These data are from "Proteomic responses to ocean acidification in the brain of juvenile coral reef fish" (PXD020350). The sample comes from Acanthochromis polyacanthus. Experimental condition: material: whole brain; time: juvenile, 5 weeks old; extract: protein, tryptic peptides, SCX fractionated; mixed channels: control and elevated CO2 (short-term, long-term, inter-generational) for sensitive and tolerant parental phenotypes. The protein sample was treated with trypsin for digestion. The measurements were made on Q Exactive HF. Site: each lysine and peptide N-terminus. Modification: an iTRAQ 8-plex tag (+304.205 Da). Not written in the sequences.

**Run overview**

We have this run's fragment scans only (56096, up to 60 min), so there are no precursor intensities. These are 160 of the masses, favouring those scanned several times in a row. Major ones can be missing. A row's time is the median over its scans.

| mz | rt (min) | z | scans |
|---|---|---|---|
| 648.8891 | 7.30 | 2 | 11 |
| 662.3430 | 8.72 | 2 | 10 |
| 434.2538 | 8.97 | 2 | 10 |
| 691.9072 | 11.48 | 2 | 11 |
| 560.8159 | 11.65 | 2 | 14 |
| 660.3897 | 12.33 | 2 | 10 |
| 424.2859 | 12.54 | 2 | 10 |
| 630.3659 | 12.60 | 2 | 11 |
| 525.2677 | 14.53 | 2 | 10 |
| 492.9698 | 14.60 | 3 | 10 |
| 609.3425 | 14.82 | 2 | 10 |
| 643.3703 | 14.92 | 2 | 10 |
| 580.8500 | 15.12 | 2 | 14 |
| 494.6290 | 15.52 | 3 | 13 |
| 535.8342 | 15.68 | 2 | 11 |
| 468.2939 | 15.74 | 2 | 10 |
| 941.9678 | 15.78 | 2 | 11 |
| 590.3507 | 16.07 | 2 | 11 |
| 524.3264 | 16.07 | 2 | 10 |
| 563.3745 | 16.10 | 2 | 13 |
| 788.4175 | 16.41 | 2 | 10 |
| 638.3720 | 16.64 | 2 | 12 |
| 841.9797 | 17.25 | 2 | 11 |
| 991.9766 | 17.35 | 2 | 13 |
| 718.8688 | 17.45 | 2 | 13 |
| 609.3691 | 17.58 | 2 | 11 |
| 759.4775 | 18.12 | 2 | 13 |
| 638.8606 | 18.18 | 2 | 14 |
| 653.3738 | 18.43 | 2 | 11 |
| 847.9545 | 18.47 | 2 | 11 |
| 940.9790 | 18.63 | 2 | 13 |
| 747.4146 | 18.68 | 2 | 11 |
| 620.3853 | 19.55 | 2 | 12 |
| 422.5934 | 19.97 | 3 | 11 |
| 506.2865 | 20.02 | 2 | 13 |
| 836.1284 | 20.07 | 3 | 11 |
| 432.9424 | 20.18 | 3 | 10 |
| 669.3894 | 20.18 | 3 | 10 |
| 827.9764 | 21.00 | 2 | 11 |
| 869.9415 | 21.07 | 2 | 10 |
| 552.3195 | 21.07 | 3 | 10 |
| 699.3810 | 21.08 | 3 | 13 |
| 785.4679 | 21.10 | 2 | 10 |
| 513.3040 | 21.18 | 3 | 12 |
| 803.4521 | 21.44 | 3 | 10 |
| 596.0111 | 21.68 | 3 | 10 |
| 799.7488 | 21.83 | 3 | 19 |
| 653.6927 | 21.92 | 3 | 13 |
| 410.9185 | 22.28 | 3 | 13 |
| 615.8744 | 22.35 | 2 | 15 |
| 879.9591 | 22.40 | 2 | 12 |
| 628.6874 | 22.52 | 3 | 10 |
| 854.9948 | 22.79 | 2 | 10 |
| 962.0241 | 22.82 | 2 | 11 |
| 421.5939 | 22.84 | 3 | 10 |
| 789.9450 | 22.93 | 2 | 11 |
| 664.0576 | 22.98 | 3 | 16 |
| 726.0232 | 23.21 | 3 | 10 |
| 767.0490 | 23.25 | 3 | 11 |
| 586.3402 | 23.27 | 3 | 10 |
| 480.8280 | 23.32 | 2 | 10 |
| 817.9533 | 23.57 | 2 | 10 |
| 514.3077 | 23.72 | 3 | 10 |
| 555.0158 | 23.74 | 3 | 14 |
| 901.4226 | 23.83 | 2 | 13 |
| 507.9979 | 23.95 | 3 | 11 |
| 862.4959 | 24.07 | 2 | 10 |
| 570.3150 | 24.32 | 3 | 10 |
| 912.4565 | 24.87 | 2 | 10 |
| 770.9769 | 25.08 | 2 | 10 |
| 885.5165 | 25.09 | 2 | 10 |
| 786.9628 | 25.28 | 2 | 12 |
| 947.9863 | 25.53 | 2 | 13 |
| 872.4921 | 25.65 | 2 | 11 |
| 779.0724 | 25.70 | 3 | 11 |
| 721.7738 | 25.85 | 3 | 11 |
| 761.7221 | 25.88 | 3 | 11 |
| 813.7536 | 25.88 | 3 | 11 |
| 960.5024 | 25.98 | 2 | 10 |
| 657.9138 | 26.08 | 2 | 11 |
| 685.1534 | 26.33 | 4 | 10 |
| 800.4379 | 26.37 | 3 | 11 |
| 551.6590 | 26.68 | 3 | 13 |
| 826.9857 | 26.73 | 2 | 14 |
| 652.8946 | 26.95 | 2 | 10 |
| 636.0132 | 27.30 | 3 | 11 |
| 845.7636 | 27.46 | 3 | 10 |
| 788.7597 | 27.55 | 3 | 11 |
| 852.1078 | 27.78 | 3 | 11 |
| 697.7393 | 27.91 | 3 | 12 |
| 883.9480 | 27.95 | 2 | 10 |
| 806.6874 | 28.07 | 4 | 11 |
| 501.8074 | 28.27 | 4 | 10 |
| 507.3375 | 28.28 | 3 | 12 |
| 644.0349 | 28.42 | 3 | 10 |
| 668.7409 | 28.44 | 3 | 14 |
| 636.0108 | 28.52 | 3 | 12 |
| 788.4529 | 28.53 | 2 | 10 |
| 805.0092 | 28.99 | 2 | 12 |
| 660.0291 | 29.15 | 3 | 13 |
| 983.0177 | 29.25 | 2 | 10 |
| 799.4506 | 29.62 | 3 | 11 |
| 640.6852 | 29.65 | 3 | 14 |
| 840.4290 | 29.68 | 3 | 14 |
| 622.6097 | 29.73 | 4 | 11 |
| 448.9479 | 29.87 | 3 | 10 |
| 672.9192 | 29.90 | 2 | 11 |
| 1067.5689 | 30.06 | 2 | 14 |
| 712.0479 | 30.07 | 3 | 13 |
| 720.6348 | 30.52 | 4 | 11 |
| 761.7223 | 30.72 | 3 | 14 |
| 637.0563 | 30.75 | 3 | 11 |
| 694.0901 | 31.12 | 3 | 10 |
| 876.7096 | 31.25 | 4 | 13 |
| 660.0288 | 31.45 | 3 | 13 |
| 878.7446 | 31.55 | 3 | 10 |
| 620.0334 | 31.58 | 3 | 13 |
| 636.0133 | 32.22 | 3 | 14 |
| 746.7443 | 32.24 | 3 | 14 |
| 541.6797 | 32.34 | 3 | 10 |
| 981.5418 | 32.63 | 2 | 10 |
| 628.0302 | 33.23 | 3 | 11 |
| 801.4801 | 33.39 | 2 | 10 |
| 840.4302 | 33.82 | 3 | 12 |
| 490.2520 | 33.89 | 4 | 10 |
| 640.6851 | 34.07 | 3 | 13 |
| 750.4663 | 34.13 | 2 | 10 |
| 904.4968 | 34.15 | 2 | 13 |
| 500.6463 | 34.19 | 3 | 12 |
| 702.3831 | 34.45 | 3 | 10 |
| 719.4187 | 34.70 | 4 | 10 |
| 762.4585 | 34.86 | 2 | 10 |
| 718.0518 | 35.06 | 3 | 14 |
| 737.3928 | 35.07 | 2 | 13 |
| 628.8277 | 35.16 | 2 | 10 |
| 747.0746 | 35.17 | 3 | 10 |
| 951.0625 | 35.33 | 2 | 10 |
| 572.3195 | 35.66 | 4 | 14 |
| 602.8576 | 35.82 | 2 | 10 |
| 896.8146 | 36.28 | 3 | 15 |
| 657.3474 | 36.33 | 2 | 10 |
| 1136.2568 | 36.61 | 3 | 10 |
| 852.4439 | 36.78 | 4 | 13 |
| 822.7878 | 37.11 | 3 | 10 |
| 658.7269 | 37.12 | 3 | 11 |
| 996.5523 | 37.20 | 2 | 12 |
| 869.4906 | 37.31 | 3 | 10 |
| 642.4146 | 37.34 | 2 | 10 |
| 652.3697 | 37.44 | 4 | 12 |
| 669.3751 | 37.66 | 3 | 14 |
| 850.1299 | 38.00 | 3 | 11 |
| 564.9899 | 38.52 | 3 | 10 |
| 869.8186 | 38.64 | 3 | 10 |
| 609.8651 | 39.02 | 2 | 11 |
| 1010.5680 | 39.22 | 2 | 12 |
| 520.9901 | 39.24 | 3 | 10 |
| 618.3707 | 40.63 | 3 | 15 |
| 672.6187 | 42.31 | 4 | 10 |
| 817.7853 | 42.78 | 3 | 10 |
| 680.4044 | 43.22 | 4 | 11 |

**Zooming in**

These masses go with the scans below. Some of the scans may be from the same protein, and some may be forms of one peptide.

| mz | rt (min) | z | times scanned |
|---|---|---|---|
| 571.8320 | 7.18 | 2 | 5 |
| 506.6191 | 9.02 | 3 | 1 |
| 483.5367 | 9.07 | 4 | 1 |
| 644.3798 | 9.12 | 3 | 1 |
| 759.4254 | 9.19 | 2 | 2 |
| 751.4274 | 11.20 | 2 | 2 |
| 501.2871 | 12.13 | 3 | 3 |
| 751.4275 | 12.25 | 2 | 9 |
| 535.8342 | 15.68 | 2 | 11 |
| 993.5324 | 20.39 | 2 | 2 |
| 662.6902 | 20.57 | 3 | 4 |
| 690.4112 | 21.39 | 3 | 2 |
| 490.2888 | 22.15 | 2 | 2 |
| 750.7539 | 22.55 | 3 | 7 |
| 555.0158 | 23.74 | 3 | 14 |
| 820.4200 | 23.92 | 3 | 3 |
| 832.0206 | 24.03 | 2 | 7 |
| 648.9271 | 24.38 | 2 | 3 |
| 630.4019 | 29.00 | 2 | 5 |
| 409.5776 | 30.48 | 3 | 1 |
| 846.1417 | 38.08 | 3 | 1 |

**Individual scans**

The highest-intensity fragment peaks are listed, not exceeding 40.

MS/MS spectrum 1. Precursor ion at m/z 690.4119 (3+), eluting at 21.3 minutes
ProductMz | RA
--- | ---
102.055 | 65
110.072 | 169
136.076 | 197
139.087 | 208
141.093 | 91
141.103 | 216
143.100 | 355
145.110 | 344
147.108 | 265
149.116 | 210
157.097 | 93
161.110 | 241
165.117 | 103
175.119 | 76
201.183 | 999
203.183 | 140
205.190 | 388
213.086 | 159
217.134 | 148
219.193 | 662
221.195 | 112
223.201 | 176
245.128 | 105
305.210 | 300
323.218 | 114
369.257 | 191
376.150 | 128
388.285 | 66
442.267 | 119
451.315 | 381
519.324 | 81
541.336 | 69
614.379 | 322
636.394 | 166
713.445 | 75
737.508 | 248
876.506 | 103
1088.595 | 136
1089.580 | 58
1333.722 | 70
Best hit: KPFPDYVYK [99%]
Source protein: Dihydropyrimidinase-related protein 2 (A0A3Q1GS24)
Annotated peaks:
136.08: Y immonium
305.21: cleaved tag
369.26: b1++
376.15: internal-PDY
451.32: y1
614.38: y2
713.45: y3
737.51: b1
876.51: y4
1088.60: y6

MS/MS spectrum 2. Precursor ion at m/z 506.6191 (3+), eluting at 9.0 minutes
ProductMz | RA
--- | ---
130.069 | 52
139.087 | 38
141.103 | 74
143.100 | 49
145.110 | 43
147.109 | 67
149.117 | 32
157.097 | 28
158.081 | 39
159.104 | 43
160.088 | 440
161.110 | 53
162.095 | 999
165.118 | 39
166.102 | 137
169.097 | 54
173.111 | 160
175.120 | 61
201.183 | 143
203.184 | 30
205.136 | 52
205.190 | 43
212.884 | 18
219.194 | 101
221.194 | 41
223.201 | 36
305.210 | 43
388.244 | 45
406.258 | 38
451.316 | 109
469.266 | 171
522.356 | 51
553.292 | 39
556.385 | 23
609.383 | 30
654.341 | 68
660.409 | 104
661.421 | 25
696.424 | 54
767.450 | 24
Best hit: TM(ox)TPASSAK [90%]
Source protein: Dihydropyrimidinase-related protein 2 (A0A3Q1GS24)
Annotated peaks:
305.21: cleaved tag
406.26: b1
451.32: y1
522.36: y2
553.29: b2
609.38: y3
654.34: b3
696.42: y4
767.45: y5

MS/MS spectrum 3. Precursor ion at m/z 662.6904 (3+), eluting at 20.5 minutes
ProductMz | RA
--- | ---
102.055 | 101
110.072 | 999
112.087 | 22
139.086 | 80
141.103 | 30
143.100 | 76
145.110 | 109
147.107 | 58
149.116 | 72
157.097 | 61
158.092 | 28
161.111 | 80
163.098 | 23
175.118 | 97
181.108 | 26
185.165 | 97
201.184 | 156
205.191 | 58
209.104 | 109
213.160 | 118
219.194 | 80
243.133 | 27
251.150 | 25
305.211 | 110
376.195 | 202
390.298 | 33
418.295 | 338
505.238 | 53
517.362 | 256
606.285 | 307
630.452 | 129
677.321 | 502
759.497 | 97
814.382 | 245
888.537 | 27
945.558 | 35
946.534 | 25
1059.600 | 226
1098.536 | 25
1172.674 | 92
Best hit: IVLEEGNLHATEGSGR [99%]
Source protein: Dihydropyrimidinase-related protein 2 (A0A3Q1GS24)
Annotated peaks:
102.06: E immonium
110.07: H immonium
112.09: R-NH3 immonium
158.09: y1-NH3
175.12: y1
181.11: internal-HA-CO
185.17: internal-VL-CO
209.10: internal-HA
213.16: internal-VL
243.13: internal-LE
251.15: internal-LH
305.21: cleaved tag
376.20: y4
390.30: a1
418.30: b1
505.24: y5
517.36: b2
606.29: y6
630.45: b3
677.32: y7
759.50: b4
814.38: y8
888.54: b5
945.56: b6
1059.60: b7
1098.54: y11
1172.67: b8

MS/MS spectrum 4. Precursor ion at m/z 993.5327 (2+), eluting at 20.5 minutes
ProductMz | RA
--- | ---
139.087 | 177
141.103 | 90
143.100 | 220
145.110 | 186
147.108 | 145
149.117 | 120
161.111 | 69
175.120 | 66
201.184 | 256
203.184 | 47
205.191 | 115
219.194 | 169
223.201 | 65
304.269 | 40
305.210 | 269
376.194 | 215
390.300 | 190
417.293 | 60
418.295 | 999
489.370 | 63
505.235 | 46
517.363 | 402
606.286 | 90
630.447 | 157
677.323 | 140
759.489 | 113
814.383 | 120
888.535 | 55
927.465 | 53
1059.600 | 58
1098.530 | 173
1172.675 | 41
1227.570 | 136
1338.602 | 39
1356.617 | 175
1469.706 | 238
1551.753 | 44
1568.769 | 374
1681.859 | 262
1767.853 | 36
The same neutral mass as scan 3, in a different charge state and at about the same time. Shared peaks include scan 3's b8, y1, y4, y5, y6, y7, y8 and y11.
Best hit: IVLEEGNLHATEGSGR [99%]
Source protein: Dihydropyrimidinase-related protein 2 (A0A3Q1GS24)
Annotated peaks:
175.12: y1
305.21: cleaved tag
376.19: y4
390.30: a1
418.30: b1
489.37: a2
505.24: y5
517.36: b2
606.29: y6
630.45: b3
677.32: y7
759.49: b4
814.38: y8
888.54: b5
927.47: y9
1059.60: b7
1098.53: y11
1172.68: b8
1227.57: y12
1338.60: y13-H2O
1356.62: y13
1469.71: y14
1551.75: y15-NH3
1568.77: y15

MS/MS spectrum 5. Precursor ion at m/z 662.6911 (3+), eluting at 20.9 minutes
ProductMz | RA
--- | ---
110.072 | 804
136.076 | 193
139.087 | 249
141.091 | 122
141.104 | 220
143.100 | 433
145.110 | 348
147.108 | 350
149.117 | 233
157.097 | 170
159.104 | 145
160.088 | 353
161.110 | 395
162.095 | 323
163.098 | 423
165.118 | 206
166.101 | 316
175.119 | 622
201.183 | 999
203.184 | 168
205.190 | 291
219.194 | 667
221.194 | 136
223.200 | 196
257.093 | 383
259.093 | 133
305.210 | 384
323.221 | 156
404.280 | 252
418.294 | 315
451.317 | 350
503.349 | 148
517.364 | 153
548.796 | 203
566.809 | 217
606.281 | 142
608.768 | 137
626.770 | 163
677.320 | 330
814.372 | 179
The same neutral mass as scan 4, in a different charge state and at about the same time. The peaks in common include scan 4's b1, b2, y1, y6, y7 and y8.
Best hit: IVLEEGNLHATEGSGR [90%]
Source protein: Dihydropyrimidinase-related protein 2 (A0A3Q1GS24)
Annotated peaks:
110.07: H immonium
160.09: y3++
175.12: y1
305.21: cleaved tag
418.29: b1
517.36: b2
606.28: y6
677.32: y7
814.37: y8

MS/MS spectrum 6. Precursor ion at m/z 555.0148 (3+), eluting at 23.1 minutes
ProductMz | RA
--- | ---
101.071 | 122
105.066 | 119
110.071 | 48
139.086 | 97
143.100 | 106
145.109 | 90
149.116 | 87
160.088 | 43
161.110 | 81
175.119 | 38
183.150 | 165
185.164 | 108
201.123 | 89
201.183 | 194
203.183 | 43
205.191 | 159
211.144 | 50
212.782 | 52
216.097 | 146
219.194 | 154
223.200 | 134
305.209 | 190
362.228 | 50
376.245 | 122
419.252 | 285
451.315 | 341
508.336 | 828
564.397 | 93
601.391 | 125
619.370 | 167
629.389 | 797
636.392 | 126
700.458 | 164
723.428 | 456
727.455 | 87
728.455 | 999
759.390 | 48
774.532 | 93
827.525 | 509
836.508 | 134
Best hit: GGPLVVISQGK [99%]
Source protein: Dihydropyrimidinase-related protein 2 (A0A3Q1GS24)
Annotated peaks:
101.07: Q immonium
201.12: internal-IS
211.14: internal-PL
216.10: internal-SQ
305.21: cleaved tag
362.23: b1
419.25: b2
451.32: y1
508.34: y2
601.39: a4
619.37: y3-NH3
629.39: b4
636.39: y3
700.46: a5
723.43: y4
728.46: b5
827.53: b6
836.51: y5

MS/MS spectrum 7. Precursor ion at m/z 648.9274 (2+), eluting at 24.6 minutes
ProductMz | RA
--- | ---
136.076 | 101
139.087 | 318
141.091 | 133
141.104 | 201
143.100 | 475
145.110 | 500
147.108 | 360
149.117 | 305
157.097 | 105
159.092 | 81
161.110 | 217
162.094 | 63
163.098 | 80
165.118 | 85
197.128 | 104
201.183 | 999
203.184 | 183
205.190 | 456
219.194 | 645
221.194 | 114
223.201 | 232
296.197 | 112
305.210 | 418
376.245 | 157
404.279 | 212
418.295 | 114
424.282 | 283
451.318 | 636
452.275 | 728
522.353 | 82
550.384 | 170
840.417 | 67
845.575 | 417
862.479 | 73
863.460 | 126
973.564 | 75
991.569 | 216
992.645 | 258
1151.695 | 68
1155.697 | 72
Best hit: unassigned

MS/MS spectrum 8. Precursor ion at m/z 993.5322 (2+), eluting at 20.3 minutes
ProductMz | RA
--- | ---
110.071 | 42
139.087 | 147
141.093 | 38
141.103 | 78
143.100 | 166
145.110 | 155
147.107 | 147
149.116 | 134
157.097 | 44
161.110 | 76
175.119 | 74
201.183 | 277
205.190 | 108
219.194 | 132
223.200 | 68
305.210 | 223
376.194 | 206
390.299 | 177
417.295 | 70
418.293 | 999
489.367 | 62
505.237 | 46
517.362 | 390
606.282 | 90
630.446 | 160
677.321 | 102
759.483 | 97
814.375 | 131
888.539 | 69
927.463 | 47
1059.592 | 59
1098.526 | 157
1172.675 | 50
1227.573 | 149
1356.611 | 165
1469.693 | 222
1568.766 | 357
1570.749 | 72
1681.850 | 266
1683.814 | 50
Same neutral mass as scan 3, in a different charge state and at about the same time. Recurring here: scan 3's b8, y1, y4, y5, y6, y7, y8 and y11.
Best hit: IVLEEGNLHATEGSGR [99%]
Source protein: Dihydropyrimidinase-related protein 2 (A0A3Q1GS24)
Annotated peaks:
110.07: H immonium
175.12: y1
305.21: cleaved tag
376.19: y4
390.30: a1
418.29: b1
489.37: a2
505.24: y5
517.36: b2
606.28: y6
630.45: b3
677.32: y7
759.48: b4
814.38: y8
888.54: b5
927.46: y9
1059.59: b7
1098.53: y11
1172.68: b8
1227.57: y12
1356.61: y13
1469.69: y14
1568.77: y15

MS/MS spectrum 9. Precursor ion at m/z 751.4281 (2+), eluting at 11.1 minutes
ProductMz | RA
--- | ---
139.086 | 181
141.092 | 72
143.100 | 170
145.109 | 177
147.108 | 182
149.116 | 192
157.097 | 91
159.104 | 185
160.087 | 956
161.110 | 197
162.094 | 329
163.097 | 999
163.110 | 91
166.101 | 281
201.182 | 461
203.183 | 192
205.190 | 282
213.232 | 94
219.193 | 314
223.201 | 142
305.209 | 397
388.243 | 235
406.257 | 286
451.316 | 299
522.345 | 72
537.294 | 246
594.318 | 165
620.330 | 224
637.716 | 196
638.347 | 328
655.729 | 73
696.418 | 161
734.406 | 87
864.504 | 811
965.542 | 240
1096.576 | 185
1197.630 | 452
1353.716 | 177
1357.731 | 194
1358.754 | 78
Against scan 2, this peptide measures about 15.99 Da lighter. The peaks in common include that scan's b1, y1, y2 and y4. Shifted by that mass: scan 2's b2 to 537.29, b3 to 638.35.
Best hit: TMTPASSAK [99%]
Source protein: Dihydropyrimidinase-related protein 2 (A0A3Q1GS24)
Annotated peaks:
305.21: cleaved tag
406.26: b1
451.32: y1
522.35: y2
537.29: b2
620.33: b3-H2O
638.35: b3
696.42: y4
864.50: y6
965.54: y7
1096.58: y8

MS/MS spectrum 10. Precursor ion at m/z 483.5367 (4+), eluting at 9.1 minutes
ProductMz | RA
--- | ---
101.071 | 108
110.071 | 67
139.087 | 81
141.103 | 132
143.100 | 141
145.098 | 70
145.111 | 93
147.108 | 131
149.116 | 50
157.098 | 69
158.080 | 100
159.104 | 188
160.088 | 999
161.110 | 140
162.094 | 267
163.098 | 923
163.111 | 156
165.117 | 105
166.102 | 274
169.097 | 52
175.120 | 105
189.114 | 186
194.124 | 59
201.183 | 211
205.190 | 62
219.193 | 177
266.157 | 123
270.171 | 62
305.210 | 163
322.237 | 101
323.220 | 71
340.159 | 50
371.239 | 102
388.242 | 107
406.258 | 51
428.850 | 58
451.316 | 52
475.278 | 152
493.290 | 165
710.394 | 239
Best hit: TSPAKQPNQPVR [90%]
Source protein: Dihydropyrimidinase-related protein 2 (A0A3Q1GS24)
Annotated peaks:
101.07: Q immonium
175.12: y1
305.21: cleaved tag
371.24: y3
406.26: b1
475.28: b2-H2O
493.29: b2
710.39: y6

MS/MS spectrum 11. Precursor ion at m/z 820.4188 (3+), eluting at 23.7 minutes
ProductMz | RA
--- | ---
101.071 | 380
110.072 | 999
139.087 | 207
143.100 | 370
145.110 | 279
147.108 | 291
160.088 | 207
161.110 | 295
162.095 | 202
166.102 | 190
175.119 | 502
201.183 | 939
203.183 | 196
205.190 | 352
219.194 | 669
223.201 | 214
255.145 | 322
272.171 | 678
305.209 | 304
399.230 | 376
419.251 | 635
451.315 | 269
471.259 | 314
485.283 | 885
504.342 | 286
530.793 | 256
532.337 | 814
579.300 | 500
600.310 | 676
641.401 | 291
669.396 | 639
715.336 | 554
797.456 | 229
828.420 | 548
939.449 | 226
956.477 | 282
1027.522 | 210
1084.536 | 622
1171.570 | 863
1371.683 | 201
Best hit: NLHQSGFSLSGAQIDDNVPR [99%]
Source protein: Dihydropyrimidinase-related protein 2 (A0A3Q1GS24)
Annotated peaks:
101.07: Q immonium
110.07: H immonium
175.12: y1
255.15: y2-NH3
272.17: y2
305.21: cleaved tag
399.23: b4++
419.25: b1
471.26: b6++
485.28: y4
504.34: a2
532.34: b2
579.30: b8-H2O++
600.31: y5
641.40: a3
669.40: b3
715.34: y6
797.46: b4
828.42: y7
939.45: y8-NH3
956.48: y8
1027.52: y9
1084.54: y10
1171.57: y11
1371.68: y13

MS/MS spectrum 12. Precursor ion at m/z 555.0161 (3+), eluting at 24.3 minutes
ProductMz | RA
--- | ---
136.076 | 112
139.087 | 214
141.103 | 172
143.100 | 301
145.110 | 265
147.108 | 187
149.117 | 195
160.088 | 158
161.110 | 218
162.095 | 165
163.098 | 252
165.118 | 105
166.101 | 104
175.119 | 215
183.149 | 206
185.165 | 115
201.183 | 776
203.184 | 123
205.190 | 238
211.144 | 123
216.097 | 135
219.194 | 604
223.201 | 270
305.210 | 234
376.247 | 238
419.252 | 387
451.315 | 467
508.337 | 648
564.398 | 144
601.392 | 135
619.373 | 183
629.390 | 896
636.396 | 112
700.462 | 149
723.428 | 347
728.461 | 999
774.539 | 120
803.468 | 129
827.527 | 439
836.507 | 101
The same precursor as scan 6. The peaks in common include scan 6's b4, b5, b6, y1, y2, y3, y4 and y5.
Best hit: GGPLVVISQGK [99%]
Source protein: Dihydropyrimidinase-related protein 2 (A0A3Q1GS24)
Annotated peaks:
183.15: internal-PL-CO
211.14: internal-PL
216.10: internal-SQ
305.21: cleaved tag
419.25: b2
451.32: y1
508.34: y2
601.39: a4
619.37: y3-NH3
629.39: b4
636.40: y3
700.46: a5
723.43: y4
728.46: b5
827.53: b6
836.51: y5

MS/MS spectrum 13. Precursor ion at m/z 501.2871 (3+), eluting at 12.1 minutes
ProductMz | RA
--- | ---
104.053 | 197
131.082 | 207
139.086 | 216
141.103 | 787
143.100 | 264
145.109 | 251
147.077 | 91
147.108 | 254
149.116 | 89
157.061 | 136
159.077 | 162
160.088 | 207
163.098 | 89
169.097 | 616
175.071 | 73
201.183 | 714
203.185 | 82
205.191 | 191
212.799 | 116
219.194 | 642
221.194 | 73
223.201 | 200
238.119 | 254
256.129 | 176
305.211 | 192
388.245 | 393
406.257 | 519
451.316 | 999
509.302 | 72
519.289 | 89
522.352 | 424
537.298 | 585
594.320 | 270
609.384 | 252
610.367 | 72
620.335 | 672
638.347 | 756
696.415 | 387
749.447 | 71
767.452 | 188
The same neutral mass as scan 9, at another charge. Recurring here: scan 9's b1, b2, b3, y1, y2 and y4.
Best hit: TMTPASSAK [99%]
Source protein: Dihydropyrimidinase-related protein 2 (A0A3Q1GS24)
Annotated peaks:
104.05: M immonium
131.08: internal-AS-CO
141.10: internal-PA-CO
147.08: internal-SS-CO
157.06: internal-SS-H2O
159.08: internal-AS
169.10: internal-PA
175.07: internal-SS
238.12: internal-PAS-H2O
256.13: internal-PAS
305.21: cleaved tag
406.26: b1
451.32: y1
509.30: a2
519.29: b2-H2O
522.35: y2
537.30: b2
609.38: y3
620.34: b3-H2O
638.35: b3
696.42: y4
749.45: y5-H2O
767.45: y5

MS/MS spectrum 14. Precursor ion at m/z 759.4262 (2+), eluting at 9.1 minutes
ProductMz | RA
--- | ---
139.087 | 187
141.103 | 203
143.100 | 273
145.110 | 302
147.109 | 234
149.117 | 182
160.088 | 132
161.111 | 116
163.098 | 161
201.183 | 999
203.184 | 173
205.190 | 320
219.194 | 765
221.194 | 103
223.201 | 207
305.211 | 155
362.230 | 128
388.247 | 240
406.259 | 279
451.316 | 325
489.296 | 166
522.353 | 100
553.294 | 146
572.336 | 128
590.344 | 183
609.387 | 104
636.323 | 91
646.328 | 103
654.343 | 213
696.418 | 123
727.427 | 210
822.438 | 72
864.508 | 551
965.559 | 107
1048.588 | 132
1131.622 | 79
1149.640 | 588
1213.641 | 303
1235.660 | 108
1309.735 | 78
Same neutral mass as scan 2, in a different charge state and at about the same time. Shared peaks include that scan's b1, b2, b3, y1, y2, y3 and y4.
Best hit: TM(ox)TPASSAK [99%]
Source protein: Dihydropyrimidinase-related protein 2 (A0A3Q1GS24)
Annotated peaks:
305.21: cleaved tag
406.26: b1
451.32: y1
489.30: b2-CH4SO
522.35: y2
553.29: b2
590.34: b3-CH4SO
609.39: y3
654.34: b3
696.42: y4
727.43: precursor-CH4SO++
822.44: b5
864.51: y6
965.56: y7
1048.59: y8-CH4SO

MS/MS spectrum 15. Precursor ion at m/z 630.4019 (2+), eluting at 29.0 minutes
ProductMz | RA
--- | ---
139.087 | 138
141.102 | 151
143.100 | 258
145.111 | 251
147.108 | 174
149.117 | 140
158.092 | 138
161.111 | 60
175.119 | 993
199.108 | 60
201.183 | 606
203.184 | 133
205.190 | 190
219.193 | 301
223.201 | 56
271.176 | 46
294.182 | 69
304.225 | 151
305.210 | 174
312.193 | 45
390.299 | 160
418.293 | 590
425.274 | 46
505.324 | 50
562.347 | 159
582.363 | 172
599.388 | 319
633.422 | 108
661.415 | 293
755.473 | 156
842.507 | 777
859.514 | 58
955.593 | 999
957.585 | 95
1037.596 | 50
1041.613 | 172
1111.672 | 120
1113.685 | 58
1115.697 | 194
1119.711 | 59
Best hit: LSGVPTLLR [99%]
Source protein: Thioredoxin domain-containing protein 17 (A0A3Q1GXJ2)
Annotated peaks:
158.09: y1-NH3
175.12: y1
199.11: internal-PT
271.18: y2-NH3
294.18: internal-PTL-H2O
305.21: cleaved tag
312.19: internal-PTL
390.30: a1
418.29: b1
425.27: internal-PTLL
505.32: b2
562.35: b3
582.36: y5-NH3
599.39: y5
633.42: a4
661.42: b4
755.47: y7
842.51: y8
859.51: b6

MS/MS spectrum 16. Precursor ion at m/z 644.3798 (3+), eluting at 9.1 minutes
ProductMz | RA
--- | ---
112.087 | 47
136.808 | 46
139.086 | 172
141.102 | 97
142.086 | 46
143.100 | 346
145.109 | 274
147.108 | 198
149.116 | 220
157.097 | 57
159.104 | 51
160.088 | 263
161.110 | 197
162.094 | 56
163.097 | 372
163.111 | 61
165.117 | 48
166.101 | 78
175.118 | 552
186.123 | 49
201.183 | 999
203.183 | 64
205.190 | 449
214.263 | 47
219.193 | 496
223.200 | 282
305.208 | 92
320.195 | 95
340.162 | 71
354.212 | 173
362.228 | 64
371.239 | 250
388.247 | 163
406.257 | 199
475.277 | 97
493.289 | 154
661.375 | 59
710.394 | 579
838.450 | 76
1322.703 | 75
The same neutral mass as scan 10, in a different charge state and at about the same time. Shared peaks include that scan's b1, b2, y1, y3 and y6.
Best hit: TSPAKQPNQPVR [99%]
Source protein: Dihydropyrimidinase-related protein 2 (A0A3Q1GS24)
Annotated peaks:
112.09: R-NH3 immonium
175.12: y1
186.12: y3++
340.16: internal-QPN
354.21: y3-NH3
371.24: y3
406.26: b1
475.28: b2-H2O
493.29: b2
661.38: b4
710.39: y6
838.45: y7

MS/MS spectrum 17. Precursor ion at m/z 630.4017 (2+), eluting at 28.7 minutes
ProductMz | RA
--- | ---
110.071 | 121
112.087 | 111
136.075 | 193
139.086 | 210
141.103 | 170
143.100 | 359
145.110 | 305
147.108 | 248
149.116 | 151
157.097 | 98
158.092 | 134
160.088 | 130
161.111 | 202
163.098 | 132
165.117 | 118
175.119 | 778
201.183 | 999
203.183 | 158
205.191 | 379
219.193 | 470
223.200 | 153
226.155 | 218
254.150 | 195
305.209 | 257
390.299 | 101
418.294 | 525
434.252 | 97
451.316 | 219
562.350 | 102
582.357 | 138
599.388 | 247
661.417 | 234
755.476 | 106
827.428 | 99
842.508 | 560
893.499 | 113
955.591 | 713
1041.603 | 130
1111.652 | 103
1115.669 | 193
The same precursor as scan 15 and at about the same time. Shared peaks include that scan's b1, b3, b4, y1, y5, y7 and y8.
Best hit: LSGVPTLLR [99%]
Source protein: Thioredoxin domain-containing protein 17 (A0A3Q1GXJ2)
Annotated peaks:
112.09: R-NH3 immonium
158.09: y1-NH3
175.12: y1
254.15: internal-GVP
390.30: a1
418.29: b1
562.35: b3
582.36: y5-NH3
599.39: y5
661.42: b4
755.48: y7
842.51: y8

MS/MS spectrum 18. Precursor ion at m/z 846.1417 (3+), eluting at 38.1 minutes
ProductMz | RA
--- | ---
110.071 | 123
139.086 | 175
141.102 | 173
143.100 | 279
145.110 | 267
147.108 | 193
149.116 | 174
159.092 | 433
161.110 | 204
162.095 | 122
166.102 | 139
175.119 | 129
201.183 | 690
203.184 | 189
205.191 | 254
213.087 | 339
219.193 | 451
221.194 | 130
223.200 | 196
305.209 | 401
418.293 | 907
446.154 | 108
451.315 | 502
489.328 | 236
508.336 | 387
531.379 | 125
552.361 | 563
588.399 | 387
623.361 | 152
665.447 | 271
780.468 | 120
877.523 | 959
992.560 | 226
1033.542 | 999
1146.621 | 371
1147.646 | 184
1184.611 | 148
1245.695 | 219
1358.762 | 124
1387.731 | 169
Best hit: IAVGSDADLVLWDPDLTK [50%]; IAVGSDADLVLWDPDITK [50%]
These differ only by I and L, which have the same mass.
Source protein: Dihydropyrimidinase-related protein 2 (A0A3Q1GS24)
Annotated peaks (top candidate):
159.09: W immonium
213.09: internal-DP
305.21: cleaved tag
418.29: b1
451.32: y1
489.33: b2
552.36: y2
588.40: b3
665.45: y3
780.47: y4
877.52: y5
992.56: y6
1033.54: b8
1146.62: b9
1245.70: b10
1358.76: b11

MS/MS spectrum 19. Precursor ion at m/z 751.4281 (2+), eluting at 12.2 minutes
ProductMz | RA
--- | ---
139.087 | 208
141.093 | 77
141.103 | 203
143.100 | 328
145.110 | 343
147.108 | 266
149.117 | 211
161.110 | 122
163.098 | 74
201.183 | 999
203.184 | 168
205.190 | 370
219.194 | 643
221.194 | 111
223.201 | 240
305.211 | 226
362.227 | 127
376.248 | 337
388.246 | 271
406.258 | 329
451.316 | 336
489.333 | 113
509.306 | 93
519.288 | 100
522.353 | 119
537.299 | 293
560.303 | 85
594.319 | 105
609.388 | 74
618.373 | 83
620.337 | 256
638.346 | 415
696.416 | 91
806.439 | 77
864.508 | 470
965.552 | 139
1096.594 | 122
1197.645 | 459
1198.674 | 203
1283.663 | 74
Same precursor as scan 9. The peaks in common include scan 9's b2, b3, y1, y2, y4, y6, y7 and y8.
Best hit: TMTPASSAK [99%]
Source protein: Dihydropyrimidinase-related protein 2 (A0A3Q1GS24)
Annotated peaks:
305.21: cleaved tag
406.26: b1
451.32: y1
509.31: a2
519.29: b2-H2O
522.35: y2
537.30: b2
609.39: y3
620.34: b3-H2O
638.35: b3
696.42: y4
806.44: b5
864.51: y6
965.55: y7
1096.59: y8

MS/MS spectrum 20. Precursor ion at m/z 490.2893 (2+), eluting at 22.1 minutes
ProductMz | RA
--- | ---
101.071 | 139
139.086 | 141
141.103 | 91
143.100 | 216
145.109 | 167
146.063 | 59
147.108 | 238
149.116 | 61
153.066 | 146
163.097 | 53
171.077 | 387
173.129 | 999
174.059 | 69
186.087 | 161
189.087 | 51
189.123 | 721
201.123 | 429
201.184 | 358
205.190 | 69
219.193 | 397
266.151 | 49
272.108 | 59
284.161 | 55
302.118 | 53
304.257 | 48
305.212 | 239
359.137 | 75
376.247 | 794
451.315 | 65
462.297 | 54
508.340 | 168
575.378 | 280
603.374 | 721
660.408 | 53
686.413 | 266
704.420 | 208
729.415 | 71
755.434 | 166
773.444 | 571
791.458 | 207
Best hit: ANITSLG [95%]
Source protein: Dihydropyrimidinase-related protein 2 (A0A3Q1GS24)
Annotated peaks:
171.08: internal-TS-H2O
173.13: internal-SL-CO
189.09: internal-TS
189.12: y2
201.12: internal-SL
305.21: cleaved tag
376.25: b1
462.30: a2
575.38: a3
603.37: b3
686.41: b4-H2O
704.42: b4
773.44: b5-H2O
791.46: b5

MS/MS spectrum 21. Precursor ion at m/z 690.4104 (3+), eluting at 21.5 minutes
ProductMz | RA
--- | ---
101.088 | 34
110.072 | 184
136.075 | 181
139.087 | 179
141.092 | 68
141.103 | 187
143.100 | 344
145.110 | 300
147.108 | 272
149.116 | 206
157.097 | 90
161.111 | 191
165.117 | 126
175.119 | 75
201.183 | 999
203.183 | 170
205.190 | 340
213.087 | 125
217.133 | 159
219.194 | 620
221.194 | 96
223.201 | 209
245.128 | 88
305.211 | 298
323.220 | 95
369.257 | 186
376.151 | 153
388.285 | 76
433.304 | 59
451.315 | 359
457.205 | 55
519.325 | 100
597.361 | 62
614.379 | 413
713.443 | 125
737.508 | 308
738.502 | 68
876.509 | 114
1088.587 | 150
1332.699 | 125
The same precursor as scan 1 and at about the same time. Recurring here: scan 1's b1, b1++, y1, y2, y3, y4 and y6.
Best hit: KPFPDYVYK [99%]
Source protein: Dihydropyrimidinase-related protein 2 (A0A3Q1GS24)
Annotated peaks:
136.08: Y immonium
305.21: cleaved tag
369.26: b1++
433.30: y1-H2O
451.32: y1
457.21: internal-PFPD
597.36: b5++
614.38: y2
713.44: y3
737.51: b1
876.51: y4
1088.59: y6
1332.70: y8

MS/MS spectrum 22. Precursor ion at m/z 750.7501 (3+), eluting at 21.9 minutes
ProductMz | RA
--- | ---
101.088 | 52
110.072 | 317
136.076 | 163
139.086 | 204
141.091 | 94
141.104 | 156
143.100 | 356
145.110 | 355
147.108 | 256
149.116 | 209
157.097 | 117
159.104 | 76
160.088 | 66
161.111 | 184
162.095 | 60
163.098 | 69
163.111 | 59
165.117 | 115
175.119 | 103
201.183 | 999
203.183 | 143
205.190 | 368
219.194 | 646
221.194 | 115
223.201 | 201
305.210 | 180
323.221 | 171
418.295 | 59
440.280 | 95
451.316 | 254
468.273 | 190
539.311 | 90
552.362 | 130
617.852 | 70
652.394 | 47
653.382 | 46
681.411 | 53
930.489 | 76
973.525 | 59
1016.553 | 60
Best hit: no peptide assigned

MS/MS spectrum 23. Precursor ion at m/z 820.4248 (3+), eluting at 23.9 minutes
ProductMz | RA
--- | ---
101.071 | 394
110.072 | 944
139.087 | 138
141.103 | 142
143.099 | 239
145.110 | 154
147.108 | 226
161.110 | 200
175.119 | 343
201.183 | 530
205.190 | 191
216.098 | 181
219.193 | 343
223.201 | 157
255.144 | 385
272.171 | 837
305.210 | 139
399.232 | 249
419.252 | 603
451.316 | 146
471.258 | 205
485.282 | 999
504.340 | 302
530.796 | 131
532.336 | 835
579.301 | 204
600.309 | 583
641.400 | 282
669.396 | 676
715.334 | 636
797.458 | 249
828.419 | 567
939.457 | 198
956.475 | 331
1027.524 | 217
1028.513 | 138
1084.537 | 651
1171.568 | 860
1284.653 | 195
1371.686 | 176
The same precursor as scan 11 and at about the same time. Recurring here: that scan's y5, y6, y7, y8, y9, y10, y11 and y13.
Best hit: NLHQSGFSLSGAQIDDNVPR [99%]
Source protein: Dihydropyrimidinase-related protein 2 (A0A3Q1GS24)
Annotated peaks:
101.07: Q immonium
110.07: H immonium
175.12: y1
216.10: internal-QS
255.14: y2-NH3
272.17: y2
305.21: cleaved tag
399.23: b4++
419.25: b1
471.26: b6++
485.28: y4
504.34: a2
532.34: b2
579.30: b8-H2O++
600.31: y5
641.40: a3
669.40: b3
715.33: y6
797.46: b4
828.42: y7
939.46: y8-NH3
956.48: y8
1027.52: y9
1084.54: y10
1171.57: y11
1284.65: y12
1371.69: y13

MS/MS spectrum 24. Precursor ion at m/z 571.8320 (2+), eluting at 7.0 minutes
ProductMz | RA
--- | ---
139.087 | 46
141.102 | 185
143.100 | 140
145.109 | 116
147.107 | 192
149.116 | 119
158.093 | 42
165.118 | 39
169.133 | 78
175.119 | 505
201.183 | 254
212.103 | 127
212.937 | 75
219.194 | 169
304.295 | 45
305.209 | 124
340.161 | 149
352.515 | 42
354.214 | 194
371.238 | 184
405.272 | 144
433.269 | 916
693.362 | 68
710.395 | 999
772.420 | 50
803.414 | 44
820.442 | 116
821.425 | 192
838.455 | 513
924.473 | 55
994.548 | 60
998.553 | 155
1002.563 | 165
Relative to scan 16, the neutral mass is about 788.47 Da lighter. The peaks in common include that scan's y1, y3 and y6.
Best hit: QPNQPVR [60%]; anything else [40%]
Source protein: Dihydropyrimidinase-related protein 2 (A0A3Q1GS24), if the peptide is right
Annotated peaks:
158.09: y1-NH3
175.12: y1
212.10: internal-PN
305.21: cleaved tag
340.16: internal-PNQ
354.21: y3-NH3
371.24: y3
405.27: a1
433.27: b1
693.36: y6-NH3
710.40: y6
772.42: b4

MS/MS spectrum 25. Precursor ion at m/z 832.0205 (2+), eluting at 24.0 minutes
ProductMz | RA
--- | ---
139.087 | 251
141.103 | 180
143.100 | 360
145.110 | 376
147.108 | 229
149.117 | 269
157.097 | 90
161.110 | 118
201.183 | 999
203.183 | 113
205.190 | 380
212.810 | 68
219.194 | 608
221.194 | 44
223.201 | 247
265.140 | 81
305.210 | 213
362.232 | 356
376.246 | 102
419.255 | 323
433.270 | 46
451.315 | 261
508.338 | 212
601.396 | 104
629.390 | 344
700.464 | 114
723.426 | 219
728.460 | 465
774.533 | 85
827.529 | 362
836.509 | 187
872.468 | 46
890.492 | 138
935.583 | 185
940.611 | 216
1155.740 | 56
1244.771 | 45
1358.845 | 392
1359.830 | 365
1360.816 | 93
Same neutral mass as scan 12, in a different charge state and at about the same time. Shared peaks include that scan's b2, b4, b5, b6, y1, y2, y4 and y5.
Best hit: GGPLVVISQGK [99%]
Source protein: Dihydropyrimidinase-related protein 2 (A0A3Q1GS24)
Annotated peaks:
305.21: cleaved tag
362.23: b1
419.26: b2
451.32: y1
508.34: y2
601.40: a4
629.39: b4
700.46: a5
723.43: y4
728.46: b5
827.53: b6
836.51: y5
935.58: y6
940.61: b7
1244.77: y9

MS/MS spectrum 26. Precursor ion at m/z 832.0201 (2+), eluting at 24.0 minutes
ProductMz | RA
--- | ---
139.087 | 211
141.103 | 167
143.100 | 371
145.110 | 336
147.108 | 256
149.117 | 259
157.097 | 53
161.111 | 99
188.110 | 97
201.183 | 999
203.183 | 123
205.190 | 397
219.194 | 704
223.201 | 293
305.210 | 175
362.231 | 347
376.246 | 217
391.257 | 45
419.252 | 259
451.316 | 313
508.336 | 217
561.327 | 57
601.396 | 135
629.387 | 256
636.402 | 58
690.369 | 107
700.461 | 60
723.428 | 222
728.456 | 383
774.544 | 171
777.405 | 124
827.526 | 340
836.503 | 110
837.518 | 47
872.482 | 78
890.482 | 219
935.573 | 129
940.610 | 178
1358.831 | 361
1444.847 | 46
Same precursor as scan 25 and at about the same time. Recurring here: scan 25's b5, b6, b7, y1, y2, y4, y5 and y6.
Best hit: GGPLVVISQGK [99%]
Source protein: Dihydropyrimidinase-related protein 2 (A0A3Q1GS24)
Annotated peaks:
305.21: cleaved tag
362.23: b1
391.26: a2
419.25: b2
451.32: y1
508.34: y2
601.40: a4
629.39: b4
636.40: y3
700.46: a5
723.43: y4
728.46: b5
827.53: b6
836.50: y5
935.57: y6
940.61: b7

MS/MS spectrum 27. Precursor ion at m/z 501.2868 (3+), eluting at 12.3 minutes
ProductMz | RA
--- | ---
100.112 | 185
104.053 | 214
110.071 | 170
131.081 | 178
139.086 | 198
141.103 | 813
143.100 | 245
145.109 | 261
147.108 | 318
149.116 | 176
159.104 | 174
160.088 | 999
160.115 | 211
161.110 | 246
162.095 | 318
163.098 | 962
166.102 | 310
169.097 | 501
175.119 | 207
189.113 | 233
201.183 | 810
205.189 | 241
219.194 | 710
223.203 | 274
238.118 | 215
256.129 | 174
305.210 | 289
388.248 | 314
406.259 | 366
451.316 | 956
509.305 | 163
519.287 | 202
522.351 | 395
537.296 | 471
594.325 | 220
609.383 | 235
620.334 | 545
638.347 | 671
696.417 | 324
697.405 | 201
The same precursor as scan 13 and at about the same time. The peaks in common include that scan's b1, b2, b3, y1, y2, y3 and y4.
Best hit: TMTPASSAK [99%]
Source protein: Dihydropyrimidinase-related protein 2 (A0A3Q1GS24)
Annotated peaks:
104.05: M immonium
238.12: internal-PAS-H2O
256.13: internal-PAS
305.21: cleaved tag
406.26: b1
451.32: y1
509.31: a2
519.29: b2-H2O
522.35: y2
537.30: b2
609.38: y3
620.33: b3-H2O
638.35: b3
696.42: y4

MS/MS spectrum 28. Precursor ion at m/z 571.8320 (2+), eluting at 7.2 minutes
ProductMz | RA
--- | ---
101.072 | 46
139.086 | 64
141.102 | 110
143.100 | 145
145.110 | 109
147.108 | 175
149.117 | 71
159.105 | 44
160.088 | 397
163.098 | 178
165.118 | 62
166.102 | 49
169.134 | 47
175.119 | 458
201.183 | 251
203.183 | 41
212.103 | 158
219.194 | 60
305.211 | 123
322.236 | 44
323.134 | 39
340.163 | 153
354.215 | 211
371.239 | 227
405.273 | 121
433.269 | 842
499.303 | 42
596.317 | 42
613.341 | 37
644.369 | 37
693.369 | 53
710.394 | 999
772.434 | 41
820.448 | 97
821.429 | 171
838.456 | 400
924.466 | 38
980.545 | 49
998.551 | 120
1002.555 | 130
Against scan 16, this peptide measures about 788.47 Da lighter. Shared peaks include that scan's y1, y3 and y6.
Best hit: QPNQPVR [99%]
Source protein: Dihydropyrimidinase-related protein 2 (A0A3Q1GS24)
Annotated peaks:
101.07: Q immonium
175.12: y1
212.10: internal-PN
305.21: cleaved tag
340.16: internal-PNQ
354.22: y3-NH3
371.24: y3
405.27: a1
433.27: b1
499.30: y4
596.32: y5-NH3
613.34: y5
644.37: b3
693.37: y6-NH3
710.39: y6
772.43: b4

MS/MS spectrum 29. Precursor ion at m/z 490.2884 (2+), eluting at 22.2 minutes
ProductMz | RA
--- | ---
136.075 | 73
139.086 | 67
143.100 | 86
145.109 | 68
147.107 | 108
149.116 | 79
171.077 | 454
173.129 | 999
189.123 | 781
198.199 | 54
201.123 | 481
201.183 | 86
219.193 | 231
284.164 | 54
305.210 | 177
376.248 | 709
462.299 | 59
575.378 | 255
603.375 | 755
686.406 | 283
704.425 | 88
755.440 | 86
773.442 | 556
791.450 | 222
Same precursor as scan 20 and at about the same time. Recurring here: scan 20's b1, b3, b4, b5 and y2.
Best hit: ANITSLG [95%]
Source protein: Dihydropyrimidinase-related protein 2 (A0A3Q1GS24)
Annotated peaks:
173.13: internal-SL-CO
189.12: y2
201.12: internal-SL
305.21: cleaved tag
376.25: b1
462.30: a2
575.38: a3
603.38: b3
686.41: b4-H2O
704.43: b4
773.44: b5-H2O
791.45: b5

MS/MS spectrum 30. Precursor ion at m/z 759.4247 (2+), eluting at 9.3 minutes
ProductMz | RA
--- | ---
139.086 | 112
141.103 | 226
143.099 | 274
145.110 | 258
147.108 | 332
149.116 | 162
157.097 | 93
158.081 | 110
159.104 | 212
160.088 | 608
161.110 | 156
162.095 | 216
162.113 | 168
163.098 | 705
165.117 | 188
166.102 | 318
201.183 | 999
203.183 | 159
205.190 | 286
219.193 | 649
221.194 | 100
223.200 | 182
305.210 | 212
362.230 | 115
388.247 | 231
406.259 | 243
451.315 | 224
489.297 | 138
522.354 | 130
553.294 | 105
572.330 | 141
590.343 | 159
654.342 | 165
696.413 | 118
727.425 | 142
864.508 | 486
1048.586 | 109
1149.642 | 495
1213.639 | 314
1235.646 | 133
Same neutral mass as scan 2, at another charge and at about the same time. Recurring here: that scan's b1, b2, b3, y1, y2 and y4.
Best hit: TM(ox)TPASSAK [90%]
Source protein: Dihydropyrimidinase-related protein 2 (A0A3Q1GS24)
Annotated peaks:
305.21: cleaved tag
406.26: b1
451.32: y1
489.30: b2-CH4SO
522.35: y2
553.29: b2
590.34: b3-CH4SO
654.34: b3
696.41: y4
727.43: precursor-CH4SO++
864.51: y6
1048.59: y8-CH4SO

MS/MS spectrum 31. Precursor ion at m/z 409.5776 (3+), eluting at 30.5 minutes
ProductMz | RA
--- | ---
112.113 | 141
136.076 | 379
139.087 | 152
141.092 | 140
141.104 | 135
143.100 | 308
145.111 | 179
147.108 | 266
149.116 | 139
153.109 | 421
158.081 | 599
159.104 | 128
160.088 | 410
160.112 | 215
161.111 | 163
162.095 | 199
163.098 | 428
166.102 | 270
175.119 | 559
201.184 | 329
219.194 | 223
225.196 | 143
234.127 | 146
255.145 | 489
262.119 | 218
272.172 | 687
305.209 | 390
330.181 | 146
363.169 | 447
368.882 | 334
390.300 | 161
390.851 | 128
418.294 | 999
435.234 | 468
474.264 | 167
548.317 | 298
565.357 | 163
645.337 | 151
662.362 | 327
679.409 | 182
Best hit: IFNLYPR [99%]
Source protein: Dihydropyrimidinase-related protein 2 (A0A3Q1GS24)
Annotated peaks:
136.08: Y immonium
175.12: y1
255.15: y2-NH3
262.12: internal-FN
272.17: y2
390.30: a1
418.29: b1
435.23: y3
548.32: y4
565.36: b2
645.34: y5-NH3
662.36: y5
679.41: b3

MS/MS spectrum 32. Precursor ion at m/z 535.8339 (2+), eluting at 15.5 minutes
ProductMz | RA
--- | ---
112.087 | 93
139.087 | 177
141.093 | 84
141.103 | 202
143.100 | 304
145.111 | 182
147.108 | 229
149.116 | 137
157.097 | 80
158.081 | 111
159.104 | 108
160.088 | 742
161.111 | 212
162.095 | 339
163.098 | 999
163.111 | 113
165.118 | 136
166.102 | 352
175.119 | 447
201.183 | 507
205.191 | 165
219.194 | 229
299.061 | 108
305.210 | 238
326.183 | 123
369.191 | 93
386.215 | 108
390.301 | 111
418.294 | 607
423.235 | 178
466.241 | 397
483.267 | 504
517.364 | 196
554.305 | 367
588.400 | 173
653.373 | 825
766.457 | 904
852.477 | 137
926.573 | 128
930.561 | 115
Best hit: IVAPPGGR [99%]
Source protein: Dihydropyrimidinase-related protein 2 (A0A3Q1GS24)
Annotated peaks:
112.09: R-NH3 immonium
175.12: y1
305.21: cleaved tag
369.19: y4-NH3
386.22: y4
390.30: a1
418.29: b1
466.24: y5-NH3
483.27: y5
517.36: b2
554.31: y6
588.40: b3
653.37: y7

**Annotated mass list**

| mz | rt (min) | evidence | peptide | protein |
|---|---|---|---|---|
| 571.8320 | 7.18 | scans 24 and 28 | QPNQPVR | Dihydropyrimidinase-related protein 2 (A0A3Q1GS24) |
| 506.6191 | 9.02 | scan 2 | TM(ox)TPASSAK | Dihydropyrimidinase-related protein 2 (A0A3Q1GS24) |
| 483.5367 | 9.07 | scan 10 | TSPAKQPNQPVR | Dihydropyrimidinase-related protein 2 (A0A3Q1GS24) |
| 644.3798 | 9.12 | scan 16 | TSPAKQPNQPVR | Dihydropyrimidinase-related protein 2 (A0A3Q1GS24) |
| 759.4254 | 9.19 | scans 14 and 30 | TM(ox)TPASSAK | Dihydropyrimidinase-related protein 2 (A0A3Q1GS24) |
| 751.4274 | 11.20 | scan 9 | TMTPASSAK | Dihydropyrimidinase-related protein 2 (A0A3Q1GS24) |
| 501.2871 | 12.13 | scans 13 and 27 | TMTPASSAK | Dihydropyrimidinase-related protein 2 (A0A3Q1GS24) |
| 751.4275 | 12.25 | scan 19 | TMTPASSAK | Dihydropyrimidinase-related protein 2 (A0A3Q1GS24) |
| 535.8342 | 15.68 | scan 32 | IVAPPGGR | Dihydropyrimidinase-related protein 2 (A0A3Q1GS24) |
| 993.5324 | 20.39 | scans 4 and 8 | IVLEEGNLHATEGSGR | Dihydropyrimidinase-related protein 2 (A0A3Q1GS24) |
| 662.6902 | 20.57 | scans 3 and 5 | IVLEEGNLHATEGSGR | Dihydropyrimidinase-related protein 2 (A0A3Q1GS24) |
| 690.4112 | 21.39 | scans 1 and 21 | KPFPDYVYK | Dihydropyrimidinase-related protein 2 (A0A3Q1GS24) |
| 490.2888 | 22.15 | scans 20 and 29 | ANITSLG | Dihydropyrimidinase-related protein 2 (A0A3Q1GS24) |
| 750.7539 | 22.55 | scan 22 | not assigned | - |
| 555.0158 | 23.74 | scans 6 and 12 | GGPLVVISQGK | Dihydropyrimidinase-related protein 2 (A0A3Q1GS24) |
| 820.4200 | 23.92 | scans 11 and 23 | NLHQSGFSLSGAQIDDNVPR | Dihydropyrimidinase-related protein 2 (A0A3Q1GS24) |
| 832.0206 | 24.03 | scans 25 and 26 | GGPLVVISQGK | Dihydropyrimidinase-related protein 2 (A0A3Q1GS24) |
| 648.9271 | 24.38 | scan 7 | not assigned | - |
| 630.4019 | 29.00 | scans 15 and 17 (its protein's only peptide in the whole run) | LSGVPTLLR | Thioredoxin domain-containing protein 17 (A0A3Q1GXJ2) (rests on one peptide) |
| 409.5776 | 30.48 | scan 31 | IFNLYPR | Dihydropyrimidinase-related protein 2 (A0A3Q1GS24) |
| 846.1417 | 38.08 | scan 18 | IAVGSDADLVLWDPDLTK (I or L uncertain) | Dihydropyrimidinase-related protein 2 (A0A3Q1GS24) |

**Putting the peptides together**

- Scans 1, 2, 3, 4, 5, 6, 8, 9, 10, 11, 12, 13, 14, 16, 18, 19, 20, 21, 23, 25, 26, 27, 28, 29, 30, 31 and 32: 11 peptides of Dihydropyrimidinase-related protein 2 (A0A3Q1GS24). These scans cover residues 467-473, 477-494, 517-543, 548-556, 588-628 and 634-648 of its 648 residues. Scan 24 may belong here too.